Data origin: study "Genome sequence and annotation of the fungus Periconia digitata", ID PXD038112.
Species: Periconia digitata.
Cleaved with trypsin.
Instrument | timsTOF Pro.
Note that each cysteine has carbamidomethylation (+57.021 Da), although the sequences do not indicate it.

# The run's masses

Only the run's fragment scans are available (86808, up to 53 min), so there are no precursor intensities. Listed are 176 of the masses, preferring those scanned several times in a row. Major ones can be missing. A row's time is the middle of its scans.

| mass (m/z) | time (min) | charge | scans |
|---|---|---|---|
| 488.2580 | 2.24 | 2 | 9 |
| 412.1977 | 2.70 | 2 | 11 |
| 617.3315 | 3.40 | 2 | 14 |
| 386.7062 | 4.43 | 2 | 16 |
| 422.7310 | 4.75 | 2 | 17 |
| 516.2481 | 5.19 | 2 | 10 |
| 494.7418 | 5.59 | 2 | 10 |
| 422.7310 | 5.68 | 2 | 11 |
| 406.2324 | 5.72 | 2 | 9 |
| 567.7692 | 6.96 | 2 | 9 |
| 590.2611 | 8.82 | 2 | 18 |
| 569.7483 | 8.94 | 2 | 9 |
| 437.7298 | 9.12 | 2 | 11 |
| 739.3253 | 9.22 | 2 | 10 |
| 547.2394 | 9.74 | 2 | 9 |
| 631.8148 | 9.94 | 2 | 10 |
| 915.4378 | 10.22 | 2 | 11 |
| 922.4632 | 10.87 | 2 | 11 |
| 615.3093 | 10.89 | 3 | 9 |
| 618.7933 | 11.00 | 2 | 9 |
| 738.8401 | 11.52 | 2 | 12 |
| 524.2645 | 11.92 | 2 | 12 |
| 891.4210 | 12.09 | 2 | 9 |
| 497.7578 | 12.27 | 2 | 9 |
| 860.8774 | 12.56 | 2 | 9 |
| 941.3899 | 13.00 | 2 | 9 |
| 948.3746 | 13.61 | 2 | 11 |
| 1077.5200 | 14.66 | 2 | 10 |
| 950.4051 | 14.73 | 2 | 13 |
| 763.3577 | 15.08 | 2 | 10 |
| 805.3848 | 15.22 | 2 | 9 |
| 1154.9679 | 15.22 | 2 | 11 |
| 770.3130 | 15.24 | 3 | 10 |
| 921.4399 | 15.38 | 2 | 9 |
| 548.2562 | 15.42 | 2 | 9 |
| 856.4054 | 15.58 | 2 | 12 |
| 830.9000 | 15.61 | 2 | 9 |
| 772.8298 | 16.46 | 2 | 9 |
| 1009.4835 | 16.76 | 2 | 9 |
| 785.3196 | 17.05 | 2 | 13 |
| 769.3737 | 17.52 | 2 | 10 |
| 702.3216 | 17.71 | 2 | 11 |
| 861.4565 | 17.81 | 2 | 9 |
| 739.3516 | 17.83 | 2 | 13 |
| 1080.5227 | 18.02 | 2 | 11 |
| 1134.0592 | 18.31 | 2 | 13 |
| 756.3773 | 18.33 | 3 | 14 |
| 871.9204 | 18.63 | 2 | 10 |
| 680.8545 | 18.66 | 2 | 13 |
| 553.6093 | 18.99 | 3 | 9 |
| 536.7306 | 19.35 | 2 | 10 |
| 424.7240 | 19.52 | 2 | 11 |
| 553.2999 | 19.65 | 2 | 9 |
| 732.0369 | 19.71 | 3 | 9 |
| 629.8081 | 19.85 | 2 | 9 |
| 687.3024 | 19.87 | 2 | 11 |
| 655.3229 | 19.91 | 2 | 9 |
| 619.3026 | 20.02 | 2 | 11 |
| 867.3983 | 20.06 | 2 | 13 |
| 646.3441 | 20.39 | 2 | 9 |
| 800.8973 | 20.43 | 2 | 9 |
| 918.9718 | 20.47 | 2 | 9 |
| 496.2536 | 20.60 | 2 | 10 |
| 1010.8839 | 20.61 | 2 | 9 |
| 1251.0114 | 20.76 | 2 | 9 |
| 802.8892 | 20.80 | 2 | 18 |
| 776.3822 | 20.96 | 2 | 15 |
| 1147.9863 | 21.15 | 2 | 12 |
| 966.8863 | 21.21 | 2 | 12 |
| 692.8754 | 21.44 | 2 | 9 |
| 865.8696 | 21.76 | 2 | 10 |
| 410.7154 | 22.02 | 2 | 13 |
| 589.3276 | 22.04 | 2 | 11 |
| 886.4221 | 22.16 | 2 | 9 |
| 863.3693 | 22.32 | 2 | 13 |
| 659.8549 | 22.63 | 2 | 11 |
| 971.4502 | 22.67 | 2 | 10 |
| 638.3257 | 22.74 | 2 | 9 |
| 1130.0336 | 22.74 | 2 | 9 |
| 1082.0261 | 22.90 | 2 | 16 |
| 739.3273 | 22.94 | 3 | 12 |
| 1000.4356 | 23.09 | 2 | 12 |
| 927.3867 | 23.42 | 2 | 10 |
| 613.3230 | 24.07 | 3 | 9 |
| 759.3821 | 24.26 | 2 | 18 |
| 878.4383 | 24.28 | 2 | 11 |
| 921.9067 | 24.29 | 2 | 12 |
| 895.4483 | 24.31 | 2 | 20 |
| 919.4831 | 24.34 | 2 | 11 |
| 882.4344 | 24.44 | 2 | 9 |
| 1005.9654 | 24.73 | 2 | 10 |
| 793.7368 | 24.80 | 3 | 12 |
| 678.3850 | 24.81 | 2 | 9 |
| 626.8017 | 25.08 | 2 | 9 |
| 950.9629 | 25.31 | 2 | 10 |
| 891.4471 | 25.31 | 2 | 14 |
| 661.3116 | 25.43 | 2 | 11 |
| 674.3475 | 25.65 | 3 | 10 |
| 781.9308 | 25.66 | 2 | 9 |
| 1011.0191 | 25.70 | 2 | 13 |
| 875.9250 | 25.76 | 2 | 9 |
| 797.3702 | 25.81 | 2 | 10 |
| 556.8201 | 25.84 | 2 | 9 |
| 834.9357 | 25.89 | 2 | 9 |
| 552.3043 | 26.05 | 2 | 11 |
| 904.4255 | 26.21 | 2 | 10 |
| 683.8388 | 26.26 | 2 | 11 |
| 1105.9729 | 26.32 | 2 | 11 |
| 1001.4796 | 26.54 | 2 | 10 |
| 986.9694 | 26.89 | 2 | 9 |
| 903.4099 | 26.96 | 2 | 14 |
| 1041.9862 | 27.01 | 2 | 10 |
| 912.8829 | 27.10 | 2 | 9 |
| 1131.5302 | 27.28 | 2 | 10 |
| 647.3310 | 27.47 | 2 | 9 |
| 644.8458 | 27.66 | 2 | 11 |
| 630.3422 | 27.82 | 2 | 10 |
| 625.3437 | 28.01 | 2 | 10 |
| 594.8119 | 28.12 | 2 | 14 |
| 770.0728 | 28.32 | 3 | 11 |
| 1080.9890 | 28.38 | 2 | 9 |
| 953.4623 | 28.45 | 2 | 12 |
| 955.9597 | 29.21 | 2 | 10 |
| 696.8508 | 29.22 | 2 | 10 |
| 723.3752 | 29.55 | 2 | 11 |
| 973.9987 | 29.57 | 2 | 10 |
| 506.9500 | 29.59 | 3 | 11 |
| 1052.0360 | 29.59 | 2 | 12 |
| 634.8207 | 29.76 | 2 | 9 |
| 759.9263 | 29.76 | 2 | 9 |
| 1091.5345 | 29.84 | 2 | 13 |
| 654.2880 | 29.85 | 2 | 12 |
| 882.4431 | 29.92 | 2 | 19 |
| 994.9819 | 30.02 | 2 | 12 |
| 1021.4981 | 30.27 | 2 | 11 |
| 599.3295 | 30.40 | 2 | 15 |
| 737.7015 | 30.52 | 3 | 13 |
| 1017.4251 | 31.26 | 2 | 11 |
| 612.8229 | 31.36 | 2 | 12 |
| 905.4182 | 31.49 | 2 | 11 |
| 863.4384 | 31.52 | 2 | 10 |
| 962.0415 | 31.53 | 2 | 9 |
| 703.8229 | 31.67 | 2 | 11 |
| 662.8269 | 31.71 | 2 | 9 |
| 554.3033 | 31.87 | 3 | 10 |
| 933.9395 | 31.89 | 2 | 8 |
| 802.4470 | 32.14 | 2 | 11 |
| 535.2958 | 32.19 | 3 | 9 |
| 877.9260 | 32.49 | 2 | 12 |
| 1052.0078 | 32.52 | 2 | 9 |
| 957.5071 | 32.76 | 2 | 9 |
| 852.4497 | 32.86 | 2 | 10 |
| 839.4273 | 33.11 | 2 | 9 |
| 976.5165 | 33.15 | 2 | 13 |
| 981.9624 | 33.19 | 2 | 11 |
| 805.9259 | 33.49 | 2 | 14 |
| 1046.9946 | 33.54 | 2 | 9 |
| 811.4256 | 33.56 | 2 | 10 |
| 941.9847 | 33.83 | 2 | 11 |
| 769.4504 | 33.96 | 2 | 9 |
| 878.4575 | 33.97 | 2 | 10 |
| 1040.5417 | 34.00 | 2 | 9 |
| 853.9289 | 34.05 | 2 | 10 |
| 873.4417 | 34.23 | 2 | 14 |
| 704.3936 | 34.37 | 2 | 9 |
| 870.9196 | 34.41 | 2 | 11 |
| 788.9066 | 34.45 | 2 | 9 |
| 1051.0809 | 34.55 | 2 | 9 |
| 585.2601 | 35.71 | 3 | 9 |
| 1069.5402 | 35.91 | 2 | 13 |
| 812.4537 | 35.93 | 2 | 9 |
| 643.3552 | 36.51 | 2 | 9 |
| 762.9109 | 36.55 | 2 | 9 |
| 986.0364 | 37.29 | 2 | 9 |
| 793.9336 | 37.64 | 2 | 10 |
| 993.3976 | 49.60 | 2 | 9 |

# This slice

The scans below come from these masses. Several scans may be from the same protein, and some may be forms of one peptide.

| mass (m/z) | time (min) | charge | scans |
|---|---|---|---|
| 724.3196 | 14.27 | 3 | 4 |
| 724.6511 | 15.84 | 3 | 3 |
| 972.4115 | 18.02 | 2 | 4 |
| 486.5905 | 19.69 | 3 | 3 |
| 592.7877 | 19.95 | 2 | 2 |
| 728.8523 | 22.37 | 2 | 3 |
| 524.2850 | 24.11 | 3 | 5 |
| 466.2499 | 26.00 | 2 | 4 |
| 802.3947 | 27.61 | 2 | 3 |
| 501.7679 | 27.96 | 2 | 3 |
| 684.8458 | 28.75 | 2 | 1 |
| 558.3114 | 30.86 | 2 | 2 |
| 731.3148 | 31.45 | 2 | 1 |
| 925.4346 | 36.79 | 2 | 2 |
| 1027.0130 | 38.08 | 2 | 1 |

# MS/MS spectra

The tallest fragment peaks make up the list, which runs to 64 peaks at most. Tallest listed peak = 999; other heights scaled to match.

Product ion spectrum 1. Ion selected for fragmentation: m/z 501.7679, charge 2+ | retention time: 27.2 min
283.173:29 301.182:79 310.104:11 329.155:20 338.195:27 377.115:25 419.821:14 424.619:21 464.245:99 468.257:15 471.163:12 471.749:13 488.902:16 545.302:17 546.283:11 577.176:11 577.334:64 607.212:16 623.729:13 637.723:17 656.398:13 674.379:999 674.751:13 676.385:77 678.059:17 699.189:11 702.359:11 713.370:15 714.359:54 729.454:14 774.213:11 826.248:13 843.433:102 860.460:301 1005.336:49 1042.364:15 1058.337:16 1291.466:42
Assigned peaks:
* 283.17 = y3-18
* 301.18 = y3
* 329.16 = b3
* 464.25 = y4
* 468.26 = AWPI internal
* 577.33 = y5
* 674.38 = y6
* 702.36 = b6
* 843.43 = y7-17
* 860.46 = y7
Peptide call: AAWPIYPGK (very strong, 99%)
From: Cyanide hydratase (PDIGIT_LOCUS6106, A0A9W4UBP4)

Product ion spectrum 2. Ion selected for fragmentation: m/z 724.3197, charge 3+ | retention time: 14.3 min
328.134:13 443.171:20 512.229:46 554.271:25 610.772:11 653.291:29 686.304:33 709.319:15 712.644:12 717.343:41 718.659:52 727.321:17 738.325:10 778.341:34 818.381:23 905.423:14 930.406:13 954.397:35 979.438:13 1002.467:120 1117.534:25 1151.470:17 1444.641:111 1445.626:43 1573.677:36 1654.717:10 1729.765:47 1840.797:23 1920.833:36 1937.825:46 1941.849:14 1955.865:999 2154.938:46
Assigned peaks:
* 443.17 = PETD internal
* 512.23 = PEGVE internal
* 554.27 = y5
* 686.30 = y19^3+
* 709.32 = b7-18
* 717.34 = y6
* 718.66 = precursor-17^3+
* 727.32 = b7
* 778.34 = y14-18^2+
* 818.38 = y7
* 905.42 = y8
* 954.40 = b18-18^2+
* 1002.47 = y9
* 1151.47 = b11-18
* 1444.64 = y13
* 1573.68 = y14
* 1654.72 = y15-18
* 1729.77 = y16
* 1840.80 = y17-18
* 1937.83 = y18-18
* 1955.87 = y18
Peptide call: NTPEGVEPETDPSTYNGHAR (strong, 90%)
From: Cyanide hydratase (PDIGIT_LOCUS6106, A0A9W4UBP4)

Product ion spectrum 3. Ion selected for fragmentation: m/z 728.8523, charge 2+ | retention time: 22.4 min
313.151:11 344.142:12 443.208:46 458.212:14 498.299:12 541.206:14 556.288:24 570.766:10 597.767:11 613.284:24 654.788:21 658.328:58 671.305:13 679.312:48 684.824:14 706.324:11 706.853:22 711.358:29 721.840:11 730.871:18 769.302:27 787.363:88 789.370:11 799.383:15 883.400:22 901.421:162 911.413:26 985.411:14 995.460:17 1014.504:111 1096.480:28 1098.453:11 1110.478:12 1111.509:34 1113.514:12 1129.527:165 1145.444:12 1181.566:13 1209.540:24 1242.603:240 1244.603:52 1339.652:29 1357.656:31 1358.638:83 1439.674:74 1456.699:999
Assigned peaks:
* 344.14 = DID internal
* 443.21 = b4
* 498.30 = y4
* 556.29 = b5
* 613.28 = y10-17^2+
* 658.33 = y5
* 679.31 = y11^2+
* 787.36 = y6
* 799.38 = b7
* 883.40 = y7-18
* 901.42 = y7
* 1014.50 = y8
* 1096.48 = b9
* 1111.51 = y9-18
* 1129.53 = y9
* 1209.54 = b10
* 1242.60 = y10
* 1339.65 = y11-18
* 1357.66 = y11
* 1456.70 = precursor
Peptide call: VDIDLNECHLTK (very strong, 99%)
From: Cyanide hydratase (PDIGIT_LOCUS6106, A0A9W4UBP4)

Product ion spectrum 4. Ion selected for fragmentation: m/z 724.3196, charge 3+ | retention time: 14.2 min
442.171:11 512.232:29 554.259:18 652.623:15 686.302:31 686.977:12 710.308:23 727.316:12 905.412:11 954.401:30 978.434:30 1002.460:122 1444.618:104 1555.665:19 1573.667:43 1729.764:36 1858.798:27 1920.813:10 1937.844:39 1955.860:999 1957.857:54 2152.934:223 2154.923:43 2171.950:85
Same precursor as scan 2 and at about the same time. Shared peaks include that scan's b7, y8, y9, y13, y14, y16, y18 and y19^3+.
Assigned peaks:
* 512.23 = PEGVE internal
* 652.62 = y18^3+
* 686.30 = y19^3+
* 727.32 = b7
* 905.41 = y8
* 954.40 = b18-18^2+
* 978.43 = y18^2+
* 1002.46 = y9
* 1444.62 = y13
* 1555.67 = y14-18
* 1573.67 = y14
* 1729.76 = y16
* 1858.80 = y17
* 1937.84 = y18-18
* 1955.86 = y18
Peptide call: NTPEGVEPETDPSTYNGHAR (strong, 90%)
From: Cyanide hydratase (PDIGIT_LOCUS6106, A0A9W4UBP4)

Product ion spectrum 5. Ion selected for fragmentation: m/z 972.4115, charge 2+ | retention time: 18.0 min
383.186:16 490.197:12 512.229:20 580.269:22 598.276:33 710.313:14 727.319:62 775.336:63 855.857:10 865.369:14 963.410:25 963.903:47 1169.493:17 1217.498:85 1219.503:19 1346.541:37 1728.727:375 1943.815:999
Relative to scan 4, the neutral mass is about 227.13 Da lighter. Shared peaks include that scan's b7. Moved by the same mass: that scan's y9 to 775.34 (y7 here), y13 to 1217.50 (y11 here), y14 to 1346.54 (y12 here), y18 to 1728.73 (y16 here).
Assigned peaks:
* 490.20 = y4
* 512.23 = PEGVE internal
* 580.27 = b6-18
* 598.28 = b6
* 727.32 = b7
* 775.34 = y7
* 855.86 = y16-18^2+
* 963.41 = precursor-18^2+
* 963.90 = precursor-17^2+
* 1169.49 = b11
* 1217.50 = y11
* 1346.54 = y12
* 1728.73 = y16
* 1943.82 = precursor
Peptide call: NTPEGVEPETDPSTYNGH (strong, 90%)
From: Cyanide hydratase (PDIGIT_LOCUS6106, A0A9W4UBP4)

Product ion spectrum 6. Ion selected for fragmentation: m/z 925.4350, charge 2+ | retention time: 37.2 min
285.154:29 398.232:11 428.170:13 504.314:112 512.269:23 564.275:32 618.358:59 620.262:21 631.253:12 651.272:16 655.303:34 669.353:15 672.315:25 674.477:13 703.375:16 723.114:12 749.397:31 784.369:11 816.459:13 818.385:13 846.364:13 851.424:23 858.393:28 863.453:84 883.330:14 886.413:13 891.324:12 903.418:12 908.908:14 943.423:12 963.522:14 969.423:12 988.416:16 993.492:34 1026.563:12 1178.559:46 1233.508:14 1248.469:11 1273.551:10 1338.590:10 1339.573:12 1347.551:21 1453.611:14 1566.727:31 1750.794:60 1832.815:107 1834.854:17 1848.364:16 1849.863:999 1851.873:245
Assigned peaks:
* 285.15 = b3
* 504.31 = y4
* 618.36 = y5
* 672.32 = b6
* 749.40 = y6
* 858.39 = b7
* 969.42 = b8-18
* 1178.56 = y9
* 1338.59 = y10
* 1750.79 = y14
* 1849.86 = precursor
Peptide call: VGQLNCWENMNPFLK (very strong, 99%)
From: Cyanide hydratase (PDIGIT_LOCUS6106, A0A9W4UBP4)

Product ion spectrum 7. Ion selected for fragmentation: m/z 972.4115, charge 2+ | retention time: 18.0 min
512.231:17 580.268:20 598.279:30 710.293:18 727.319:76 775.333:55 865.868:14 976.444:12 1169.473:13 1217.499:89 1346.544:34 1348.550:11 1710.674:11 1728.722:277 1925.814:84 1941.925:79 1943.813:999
Same precursor as scan 5 and at about the same time. Recurring here: that scan's b6, b7, y7, y11, y12 and y16.
Assigned peaks:
* 512.23 = PEGVE internal
* 580.27 = b6-18
* 598.28 = b6
* 710.29 = b7-17
* 727.32 = b7
* 775.33 = y7
* 1217.50 = y11
* 1346.54 = y12
* 1728.72 = y16
* 1943.81 = precursor
Peptide call: NTPEGVEPETDPSTYNGH (weak, 60%)
From: Cyanide hydratase (PDIGIT_LOCUS6106, A0A9W4UBP4), if the peptide is right

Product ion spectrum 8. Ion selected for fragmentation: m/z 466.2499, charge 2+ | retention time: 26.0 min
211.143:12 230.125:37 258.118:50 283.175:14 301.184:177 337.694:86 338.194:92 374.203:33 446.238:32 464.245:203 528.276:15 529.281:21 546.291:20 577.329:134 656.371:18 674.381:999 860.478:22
Against scan 1, the neutral mass is about 71.04 Da lighter. Recurring here: that scan's y3, y4, y5 and y6. Shifted by that mass: scan 1's b3 to 258.12 (b2 here).
Assigned peaks:
* 211.14 = PI internal
* 230.13 = a2
* 258.12 = b2
* 283.18 = y3-18
* 301.18 = y3
* 337.69 = y6^2+
* 374.20 = PIY internal
* 446.24 = y4-18
* 464.25 = y4
* 528.28 = PIYPG internal
* 577.33 = y5
* 674.38 = y6
Peptide call: AWPIYPGK (very strong, 99%)
From: Cyanide hydratase (PDIGIT_LOCUS6106, A0A9W4UBP4)

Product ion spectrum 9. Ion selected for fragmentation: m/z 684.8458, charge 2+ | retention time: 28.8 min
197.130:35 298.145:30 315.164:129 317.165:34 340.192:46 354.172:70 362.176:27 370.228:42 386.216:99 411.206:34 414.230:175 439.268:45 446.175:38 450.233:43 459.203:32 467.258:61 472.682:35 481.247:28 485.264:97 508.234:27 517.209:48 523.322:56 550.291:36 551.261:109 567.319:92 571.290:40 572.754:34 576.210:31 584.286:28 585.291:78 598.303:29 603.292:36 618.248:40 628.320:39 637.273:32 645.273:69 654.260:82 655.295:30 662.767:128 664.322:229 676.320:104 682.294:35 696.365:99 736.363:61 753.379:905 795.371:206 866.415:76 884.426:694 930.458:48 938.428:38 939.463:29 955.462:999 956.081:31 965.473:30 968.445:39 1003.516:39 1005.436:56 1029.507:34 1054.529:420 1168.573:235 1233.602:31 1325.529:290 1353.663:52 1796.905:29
Assigned peaks:
* 298.15 = b3-17
* 315.16 = b3
* 340.19 = y3
* 414.23 = b4
* 439.27 = y4
* 467.26 = b5-18
* 485.26 = b5
* 550.29 = y5-17
* 567.32 = y5
* 598.30 = b6-18
* 696.37 = y6
* 736.36 = y7-17
* 753.38 = y7
* 866.42 = y8-18
* 884.43 = y8
* 938.43 = y9-17
* 955.46 = y9
* 1029.51 = b10
* 1054.53 = y10
* 1168.57 = y11
Peptide call: SLNVAMGEQVHIA (very strong, 99%)
From: Cyanide hydratase (PDIGIT_LOCUS6106, A0A9W4UBP4)

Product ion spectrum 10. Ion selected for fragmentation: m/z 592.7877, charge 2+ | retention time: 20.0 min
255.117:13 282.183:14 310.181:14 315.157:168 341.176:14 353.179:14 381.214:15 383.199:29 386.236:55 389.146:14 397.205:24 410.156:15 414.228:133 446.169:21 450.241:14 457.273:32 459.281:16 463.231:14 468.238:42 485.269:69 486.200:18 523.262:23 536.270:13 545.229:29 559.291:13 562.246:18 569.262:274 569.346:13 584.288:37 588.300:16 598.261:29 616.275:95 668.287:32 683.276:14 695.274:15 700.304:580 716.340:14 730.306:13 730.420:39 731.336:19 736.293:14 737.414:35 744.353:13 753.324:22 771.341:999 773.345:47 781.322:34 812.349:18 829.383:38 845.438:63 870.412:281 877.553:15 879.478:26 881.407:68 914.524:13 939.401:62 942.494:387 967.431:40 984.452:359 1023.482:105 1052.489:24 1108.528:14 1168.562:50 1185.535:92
Compared with scan 9, the neutral mass is about 184.12 Da lighter. Shared peaks include that scan's b4 and b5. Moved by the same mass: that scan's y5 to 383.20 (y3 here), y7 to 569.26 (y5 here), y8 to 700.30 (y6 here), y9 to 771.34 (y7 here), y10 to 870.41 (y8 here).
Assigned peaks:
* 383.20 = y3
* 386.24 = a4
* 389.15 = AMGE internal
* 397.21 = b4-17
* 414.23 = b4
* 446.17 = MGEQ internal
* 457.27 = a5
* 468.24 = b5-17
* 485.27 = b5
* 569.26 = y5
* 683.28 = y6-17
* 700.30 = y6
* 753.32 = y7-18
* 771.34 = y7
* 870.41 = y8
* 967.43 = y9-17
* 984.45 = y9
Peptide call: SLNVAMGEQVH (very strong, 99%)
From: Cyanide hydratase (PDIGIT_LOCUS6106, A0A9W4UBP4)

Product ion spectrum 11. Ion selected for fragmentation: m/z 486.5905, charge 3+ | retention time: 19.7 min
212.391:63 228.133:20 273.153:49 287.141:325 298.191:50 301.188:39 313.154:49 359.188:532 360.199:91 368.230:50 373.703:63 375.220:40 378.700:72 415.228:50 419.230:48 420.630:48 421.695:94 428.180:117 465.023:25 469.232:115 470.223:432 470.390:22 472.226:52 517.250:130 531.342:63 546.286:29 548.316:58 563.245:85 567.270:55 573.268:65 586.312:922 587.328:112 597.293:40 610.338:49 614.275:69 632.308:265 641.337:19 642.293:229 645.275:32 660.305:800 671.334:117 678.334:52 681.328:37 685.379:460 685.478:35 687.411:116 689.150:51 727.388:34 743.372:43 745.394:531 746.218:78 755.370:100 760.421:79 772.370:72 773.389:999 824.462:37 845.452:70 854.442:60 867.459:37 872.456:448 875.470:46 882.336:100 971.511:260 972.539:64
Assigned peaks:
* 228.13 = VQ internal
* 287.14 = b5^2+
* 359.19 = y3
* 469.23 = y4-18
* 470.22 = y4-17
* 573.27 = b5
* 586.31 = y5
* 632.31 = a6
* 642.29 = b6-18
* 660.31 = b6
* 685.38 = y6
* 745.39 = a7
* 755.37 = b7-18
* 773.39 = b7
* 854.44 = b8-18
* 872.46 = b8
* 971.51 = b9
Peptide call: FRPDGSLVVQPDK (strong, 90%)
From: Cyanide hydratase (PDIGIT_LOCUS6106, A0A9W4UBP4)

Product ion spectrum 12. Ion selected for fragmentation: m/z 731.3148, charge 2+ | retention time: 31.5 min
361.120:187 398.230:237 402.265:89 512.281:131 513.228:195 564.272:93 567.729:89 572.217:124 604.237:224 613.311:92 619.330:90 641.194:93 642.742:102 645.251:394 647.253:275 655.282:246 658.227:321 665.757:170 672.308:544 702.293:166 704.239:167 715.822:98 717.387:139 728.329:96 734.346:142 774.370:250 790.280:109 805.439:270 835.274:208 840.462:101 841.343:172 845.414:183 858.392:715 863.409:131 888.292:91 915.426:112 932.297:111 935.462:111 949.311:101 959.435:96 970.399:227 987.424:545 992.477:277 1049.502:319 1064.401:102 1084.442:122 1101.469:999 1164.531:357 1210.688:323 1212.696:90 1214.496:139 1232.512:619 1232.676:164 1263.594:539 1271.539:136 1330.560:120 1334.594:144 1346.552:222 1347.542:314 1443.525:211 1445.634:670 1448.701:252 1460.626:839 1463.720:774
Assigned peaks:
* 512.28 = b5
* 604.24 = y5
* 655.28 = b6-17
* 672.31 = b6
* 858.39 = b7
* 959.44 = a8
* 970.40 = b8-17
* 987.42 = b8
* 1064.40 = y8
* 1084.44 = b9-17
* 1101.47 = b9
* 1214.50 = b10-18
* 1232.51 = b10
* 1346.55 = b11
Peptide call: VGQLNCWENMNP (very strong, 99%)
From: Cyanide hydratase (PDIGIT_LOCUS6106, A0A9W4UBP4)

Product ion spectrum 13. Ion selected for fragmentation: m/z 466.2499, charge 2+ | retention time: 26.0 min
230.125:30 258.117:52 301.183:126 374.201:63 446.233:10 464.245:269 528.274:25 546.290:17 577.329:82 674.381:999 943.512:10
The same precursor as scan 8 and at about the same time. Shared peaks include that scan's y3, y4, y5 and y6.
Assigned peaks:
* 230.13 = a2
* 301.18 = y3
* 464.25 = y4
* 577.33 = y5
* 674.38 = y6
Peptide call: AWPIYPGK (very strong, 99%)
From: Cyanide hydratase (PDIGIT_LOCUS6106, A0A9W4UBP4)

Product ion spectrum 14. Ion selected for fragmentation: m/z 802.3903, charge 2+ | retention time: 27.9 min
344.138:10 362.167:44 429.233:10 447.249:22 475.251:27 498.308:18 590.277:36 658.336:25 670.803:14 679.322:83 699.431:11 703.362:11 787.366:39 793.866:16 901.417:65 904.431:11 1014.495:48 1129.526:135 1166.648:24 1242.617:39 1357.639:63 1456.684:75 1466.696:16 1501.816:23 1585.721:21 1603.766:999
Against scan 3, the neutral mass is about 147.08 Da heavier. Shared peaks include that scan's y5, y6, y7, y8, y9, y10, y11 and y11^2+. Moved by the same mass: scan 3's b4 to 590.28 (b5 here), b5 to 703.36 (b6 here).
Assigned peaks:
* 362.17 = b3
* 475.25 = b4
* 498.31 = y4
* 590.28 = b5
* 658.34 = y5
* 670.80 = y11-17^2+
* 679.32 = y11^2+
* 703.36 = b6
* 787.37 = y6
* 793.87 = precursor-17^2+
* 901.42 = y7
* 1014.50 = y8
* 1129.53 = y9
* 1242.62 = y10
* 1357.64 = y11
* 1456.68 = y12
* 1603.77 = precursor
Peptide call: FVDIDLNECHLTK (very strong, 99%)
From: Cyanide hydratase (PDIGIT_LOCUS6106, A0A9W4UBP4)

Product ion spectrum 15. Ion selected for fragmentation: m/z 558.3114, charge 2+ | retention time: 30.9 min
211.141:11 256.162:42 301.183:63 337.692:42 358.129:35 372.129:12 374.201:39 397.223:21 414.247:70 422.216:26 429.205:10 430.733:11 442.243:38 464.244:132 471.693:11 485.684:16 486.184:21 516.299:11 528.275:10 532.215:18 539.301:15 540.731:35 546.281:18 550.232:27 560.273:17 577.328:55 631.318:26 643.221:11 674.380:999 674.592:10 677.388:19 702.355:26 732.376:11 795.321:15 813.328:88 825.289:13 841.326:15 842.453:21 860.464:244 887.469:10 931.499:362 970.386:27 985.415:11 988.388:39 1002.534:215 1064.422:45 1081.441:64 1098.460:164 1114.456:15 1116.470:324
Against scan 1, the neutral mass is about 113.09 Da heavier. Shared peaks include scan 1's y3, y4, y5, y6 and y7. Shifted by that mass: scan 1's b3 to 442.24 (b4 here).
Assigned peaks:
* 211.14 = PI internal
* 256.16 = b3
* 301.18 = y3
* 337.69 = y6^2+
* 374.20 = PIY internal
* 414.25 = a4
* 422.22 = y7-17^2+
* 430.73 = y7^2+
* 442.24 = b4
* 464.24 = y4
* 528.28 = PIYPG internal
* 539.30 = b5
* 577.33 = y5
* 674.38 = y6
* 860.46 = y7
* 931.50 = y8
* 1002.53 = y9
Peptide call: IAAWPIYPGK (very strong, 99%)
From: Cyanide hydratase (PDIGIT_LOCUS6106, A0A9W4UBP4)

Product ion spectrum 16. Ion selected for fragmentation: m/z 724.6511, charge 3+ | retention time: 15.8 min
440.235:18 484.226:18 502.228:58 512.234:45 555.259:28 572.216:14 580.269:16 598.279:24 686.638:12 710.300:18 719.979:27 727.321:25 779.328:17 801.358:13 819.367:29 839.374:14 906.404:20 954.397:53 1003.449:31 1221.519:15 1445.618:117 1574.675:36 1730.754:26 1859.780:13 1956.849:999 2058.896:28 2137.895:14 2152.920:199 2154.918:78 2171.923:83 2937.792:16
Against scan 2, the neutral mass is about 0.99 Da heavier. The peaks in common include scan 2's b7. Shifted by that mass: that scan's y5 to 555.26, y7 to 819.37, y8 to 906.40, y9 to 1003.45, y13 to 1445.62.
Assigned peaks:
* 440.24 = y4
* 502.23 = y9^2+
* 512.23 = PEGVE internal
* 555.26 = y5
* 580.27 = b6-18
* 598.28 = b6
* 686.64 = y19^3+
* 710.30 = b7-17
* 727.32 = b7
* 779.33 = y14-17^2+
* 801.36 = y7-18
* 819.37 = y7
* 906.40 = y8
* 1003.45 = y9
* 1445.62 = y13
* 1574.68 = y14
* 1730.75 = y16
* 1859.78 = y17
* 1956.85 = y18
* 2171.92 = precursor
Peptide call: NTPEGVEPETDPSTYN(+0.98)GHAR (very strong, 98%)
From: Cyanide hydratase (PDIGIT_LOCUS6106, A0A9W4UBP4)

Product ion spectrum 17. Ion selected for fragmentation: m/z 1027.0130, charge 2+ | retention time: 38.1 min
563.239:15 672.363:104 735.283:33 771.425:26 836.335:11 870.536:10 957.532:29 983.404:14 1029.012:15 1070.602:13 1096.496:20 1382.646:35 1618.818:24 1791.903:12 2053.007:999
Assigned peaks:
* 563.24 = b6
* 672.36 = y6
* 735.28 = b8
* 771.43 = y7
* 836.34 = b9
* 957.53 = y9
* 983.40 = b10
* 1070.60 = y10
* 1096.50 = b11
* 1618.82 = y16
* 2053.01 = precursor
Peptide call: VYGDGAGDTFLSVVPTELGR (strong, 90%)
From: Cyanide hydratase (PDIGIT_LOCUS6106, A0A9W4UBP4)

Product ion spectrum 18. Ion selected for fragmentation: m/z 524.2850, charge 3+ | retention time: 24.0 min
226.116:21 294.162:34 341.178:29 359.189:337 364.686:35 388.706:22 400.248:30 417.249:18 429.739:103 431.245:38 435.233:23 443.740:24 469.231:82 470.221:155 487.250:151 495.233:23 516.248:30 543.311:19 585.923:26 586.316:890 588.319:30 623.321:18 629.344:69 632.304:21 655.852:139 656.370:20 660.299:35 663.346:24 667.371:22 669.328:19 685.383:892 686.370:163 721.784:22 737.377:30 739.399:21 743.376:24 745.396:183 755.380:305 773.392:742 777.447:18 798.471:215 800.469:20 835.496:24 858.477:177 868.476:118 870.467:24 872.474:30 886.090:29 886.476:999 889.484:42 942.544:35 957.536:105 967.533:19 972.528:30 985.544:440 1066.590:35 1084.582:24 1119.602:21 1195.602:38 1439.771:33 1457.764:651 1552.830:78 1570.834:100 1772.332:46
Against scan 11, the neutral mass is about 113.08 Da heavier. Shared peaks include scan 11's y3, y5 and y6. Shifted by that mass: scan 11's b6 to 773.39 (b7 here), b7 to 886.48 (b8 here), b8 to 985.54 (b9 here).
Assigned peaks:
* 226.12 = QP internal
* 341.18 = y3-18
* 359.19 = y3
* 435.23 = b8-17^2+
* 443.74 = b8^2+
* 470.22 = y4-17
* 487.25 = y4
* 586.32 = y5
* 629.34 = b5
* 655.85 = y12^2+
* 667.37 = y6-18
* 669.33 = b6-17
* 685.38 = y6
* 686.37 = b6
* 745.40 = a7
* 755.38 = b7-18
* 773.39 = b7
* 798.47 = y7
* 858.48 = a8
* 868.48 = b8-18
* 886.48 = b8
* 942.54 = y9
* 967.53 = b9-18
* 985.54 = b9
* 1066.59 = b10-18
* 1439.77 = y13-18
* 1457.76 = y13
Peptide call: IFRPDGSLVVQPDK (very strong, 99%)
From: Cyanide hydratase (PDIGIT_LOCUS6106, A0A9W4UBP4)

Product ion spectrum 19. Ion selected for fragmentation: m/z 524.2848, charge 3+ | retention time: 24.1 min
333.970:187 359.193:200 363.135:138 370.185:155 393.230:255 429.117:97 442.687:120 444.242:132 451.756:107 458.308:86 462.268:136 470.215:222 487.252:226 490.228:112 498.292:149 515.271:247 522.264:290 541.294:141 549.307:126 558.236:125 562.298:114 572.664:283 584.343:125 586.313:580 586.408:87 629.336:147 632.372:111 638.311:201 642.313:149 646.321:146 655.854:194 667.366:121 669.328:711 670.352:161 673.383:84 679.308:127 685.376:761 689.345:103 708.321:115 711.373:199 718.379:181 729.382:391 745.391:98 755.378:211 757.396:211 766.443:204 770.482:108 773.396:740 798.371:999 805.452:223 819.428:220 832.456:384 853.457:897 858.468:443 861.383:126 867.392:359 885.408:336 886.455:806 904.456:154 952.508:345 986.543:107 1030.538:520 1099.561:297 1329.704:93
Same precursor as scan 18 and at about the same time. The peaks in common include that scan's b5, b7, y3, y4, y5, y6 and y12^2+.
Assigned peaks:
* 359.19 = y3
* 470.22 = y4-17
* 487.25 = y4
* 586.31 = y5
* 629.34 = b5
* 655.85 = y12^2+
* 667.37 = y6-18
* 669.33 = b6-17
* 685.38 = y6
* 729.38 = y13^2+
* 745.39 = a7
* 755.38 = b7-18
* 773.40 = b7
Peptide call: IFRPDGSLVVQPDK (very strong, 99%)
From: Cyanide hydratase (PDIGIT_LOCUS6106, A0A9W4UBP4)

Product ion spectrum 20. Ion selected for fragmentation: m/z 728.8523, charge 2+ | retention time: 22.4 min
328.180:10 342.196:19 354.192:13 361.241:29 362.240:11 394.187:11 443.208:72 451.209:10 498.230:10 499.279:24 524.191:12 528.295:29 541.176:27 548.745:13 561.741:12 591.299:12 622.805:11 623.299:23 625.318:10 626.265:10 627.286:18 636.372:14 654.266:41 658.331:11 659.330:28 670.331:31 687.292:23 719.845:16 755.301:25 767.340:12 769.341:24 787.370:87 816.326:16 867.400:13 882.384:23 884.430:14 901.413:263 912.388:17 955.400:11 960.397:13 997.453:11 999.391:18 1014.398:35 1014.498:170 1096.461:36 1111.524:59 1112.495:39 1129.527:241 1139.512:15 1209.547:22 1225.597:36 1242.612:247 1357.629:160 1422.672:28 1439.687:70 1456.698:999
The same precursor as scan 3 and at about the same time. Recurring here: scan 3's b10, y5, y6, y7, y8, y9, y10 and y11.
Assigned peaks:
* 328.18 = b3
* 361.24 = y3
* 394.19 = y6^2+
* 443.21 = b4
* 451.21 = y7^2+
* 541.18 = NECH internal
* 548.75 = b9^2+
* 658.33 = y5
* 670.33 = b6
* 719.85 = precursor-18^2+
* 787.37 = y6
* 901.41 = y7
* 997.45 = y8-17
* 1014.50 = y8
* 1096.46 = b9
* 1111.52 = y9-18
* 1112.50 = y9-17
* 1129.53 = y9
* 1209.55 = b10
* 1225.60 = y10-17
* 1242.61 = y10
* 1357.63 = y11
* 1456.70 = precursor
Peptide call: VDIDLNECHLTK (very strong, 99%)
From: Cyanide hydratase (PDIGIT_LOCUS6106, A0A9W4UBP4)

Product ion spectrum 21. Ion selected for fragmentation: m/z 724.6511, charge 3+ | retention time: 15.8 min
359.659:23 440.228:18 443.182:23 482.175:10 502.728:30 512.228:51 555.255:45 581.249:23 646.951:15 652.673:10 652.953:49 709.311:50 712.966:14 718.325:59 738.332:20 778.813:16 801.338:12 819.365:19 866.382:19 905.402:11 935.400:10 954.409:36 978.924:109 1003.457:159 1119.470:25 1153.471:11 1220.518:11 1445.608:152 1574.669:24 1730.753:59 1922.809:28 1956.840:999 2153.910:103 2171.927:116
Same precursor as scan 16 and at about the same time. Recurring here: that scan's y4, y5, y7, y9, y13, y14, y16 and y18.
Assigned peaks:
* 359.66 = y6^2+
* 440.23 = y4
* 482.18 = b5-17
* 512.23 = PEGVE internal
* 555.26 = y5
* 581.25 = b6-17
* 652.95 = y18^3+
* 709.31 = b7-18
* 718.33 = y6
* 778.81 = y14-18^2+
* 819.37 = y7
* 935.40 = b9-18
* 978.92 = y18^2+
* 1003.46 = y9
* 1445.61 = y13
* 1574.67 = y14
* 1730.75 = y16
* 1956.84 = y18
* 2171.93 = precursor
Peptide call: NTPEGVEPETDPSTYN(+0.98)GHAR (strong, 90%)
From: Cyanide hydratase (PDIGIT_LOCUS6106, A0A9W4UBP4)

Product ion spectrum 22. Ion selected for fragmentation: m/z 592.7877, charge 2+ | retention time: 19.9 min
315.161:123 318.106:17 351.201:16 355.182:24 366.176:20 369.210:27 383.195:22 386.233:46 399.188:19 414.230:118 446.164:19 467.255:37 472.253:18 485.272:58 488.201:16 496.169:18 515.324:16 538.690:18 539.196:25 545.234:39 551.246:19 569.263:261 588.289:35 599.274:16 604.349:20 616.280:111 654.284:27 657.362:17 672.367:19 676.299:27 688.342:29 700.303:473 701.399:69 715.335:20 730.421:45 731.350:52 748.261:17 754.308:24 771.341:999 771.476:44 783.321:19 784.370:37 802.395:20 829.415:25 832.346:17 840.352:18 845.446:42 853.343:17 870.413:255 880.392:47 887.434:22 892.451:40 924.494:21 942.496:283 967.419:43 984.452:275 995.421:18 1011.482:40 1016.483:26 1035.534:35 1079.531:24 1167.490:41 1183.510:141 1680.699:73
Same precursor as scan 10 and at about the same time. Recurring here: that scan's b4, b5, y3, y5, y6, y7, y8 and y9.
Assigned peaks:
* 315.16 = b3
* 366.18 = y3-17
* 383.20 = y3
* 414.23 = b4
* 446.16 = MGEQ internal
* 467.26 = b5-18
* 485.27 = b5
* 551.25 = y5-18
* 569.26 = y5
* 599.27 = b6-17
* 700.30 = y6
* 754.31 = y7-17
* 771.34 = y7
* 784.37 = b8-18
* 870.41 = y8
* 967.42 = y9-17
* 984.45 = y9
* 1011.48 = b10-18
* 1079.53 = y10-18
Peptide call: SLNVAMGEQVH (very strong, 99%)
From: Cyanide hydratase (PDIGIT_LOCUS6106, A0A9W4UBP4)

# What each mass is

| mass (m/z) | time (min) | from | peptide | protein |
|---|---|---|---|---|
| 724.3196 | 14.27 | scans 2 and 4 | NTPEGVEPETDPSTYNGHAR | Cyanide hydratase (A0A9W4UBP4) |
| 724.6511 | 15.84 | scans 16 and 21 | NTPEGVEPETDPSTYN(+0.98)GHAR | Cyanide hydratase (A0A9W4UBP4) |
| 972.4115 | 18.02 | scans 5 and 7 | NTPEGVEPETDPSTYNGH | Cyanide hydratase (A0A9W4UBP4) |
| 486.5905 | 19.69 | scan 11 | FRPDGSLVVQPDK | Cyanide hydratase (A0A9W4UBP4) |
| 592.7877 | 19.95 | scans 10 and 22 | SLNVAMGEQVH | Cyanide hydratase (A0A9W4UBP4) |
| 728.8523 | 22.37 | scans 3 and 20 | VDIDLNECHLTK | Cyanide hydratase (A0A9W4UBP4) |
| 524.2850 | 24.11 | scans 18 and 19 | IFRPDGSLVVQPDK | Cyanide hydratase (A0A9W4UBP4) |
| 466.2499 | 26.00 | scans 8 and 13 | AWPIYPGK | Cyanide hydratase (A0A9W4UBP4) |
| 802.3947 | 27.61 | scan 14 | FVDIDLNECHLTK | Cyanide hydratase (A0A9W4UBP4) |
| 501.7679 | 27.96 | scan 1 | AAWPIYPGK | Cyanide hydratase (A0A9W4UBP4) |
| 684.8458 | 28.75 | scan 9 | SLNVAMGEQVHIA | Cyanide hydratase (A0A9W4UBP4) |
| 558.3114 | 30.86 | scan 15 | IAAWPIYPGK | Cyanide hydratase (A0A9W4UBP4) |
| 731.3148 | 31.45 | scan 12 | VGQLNCWENMNP | Cyanide hydratase (A0A9W4UBP4) |
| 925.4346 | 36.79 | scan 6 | VGQLNCWENMNPFLK | Cyanide hydratase (A0A9W4UBP4) |
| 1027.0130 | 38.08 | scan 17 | VYGDGAGDTFLSVVPTELGR | Cyanide hydratase (A0A9W4UBP4) |

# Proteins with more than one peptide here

- Scans 1, 2, 3, 4, 5, 6, 8, 9, 10, 11, 12, 13, 14, 15, 16, 17, 18, 19, 20, 21 and 22: 14 peptides of Cyanide hydratase (PDIGIT_LOCUS6106, A0A9W4UBP4). These scans cover residues 138-193, 240-273 and 280-292 of its 369 residues. Scan 7 may belong here too.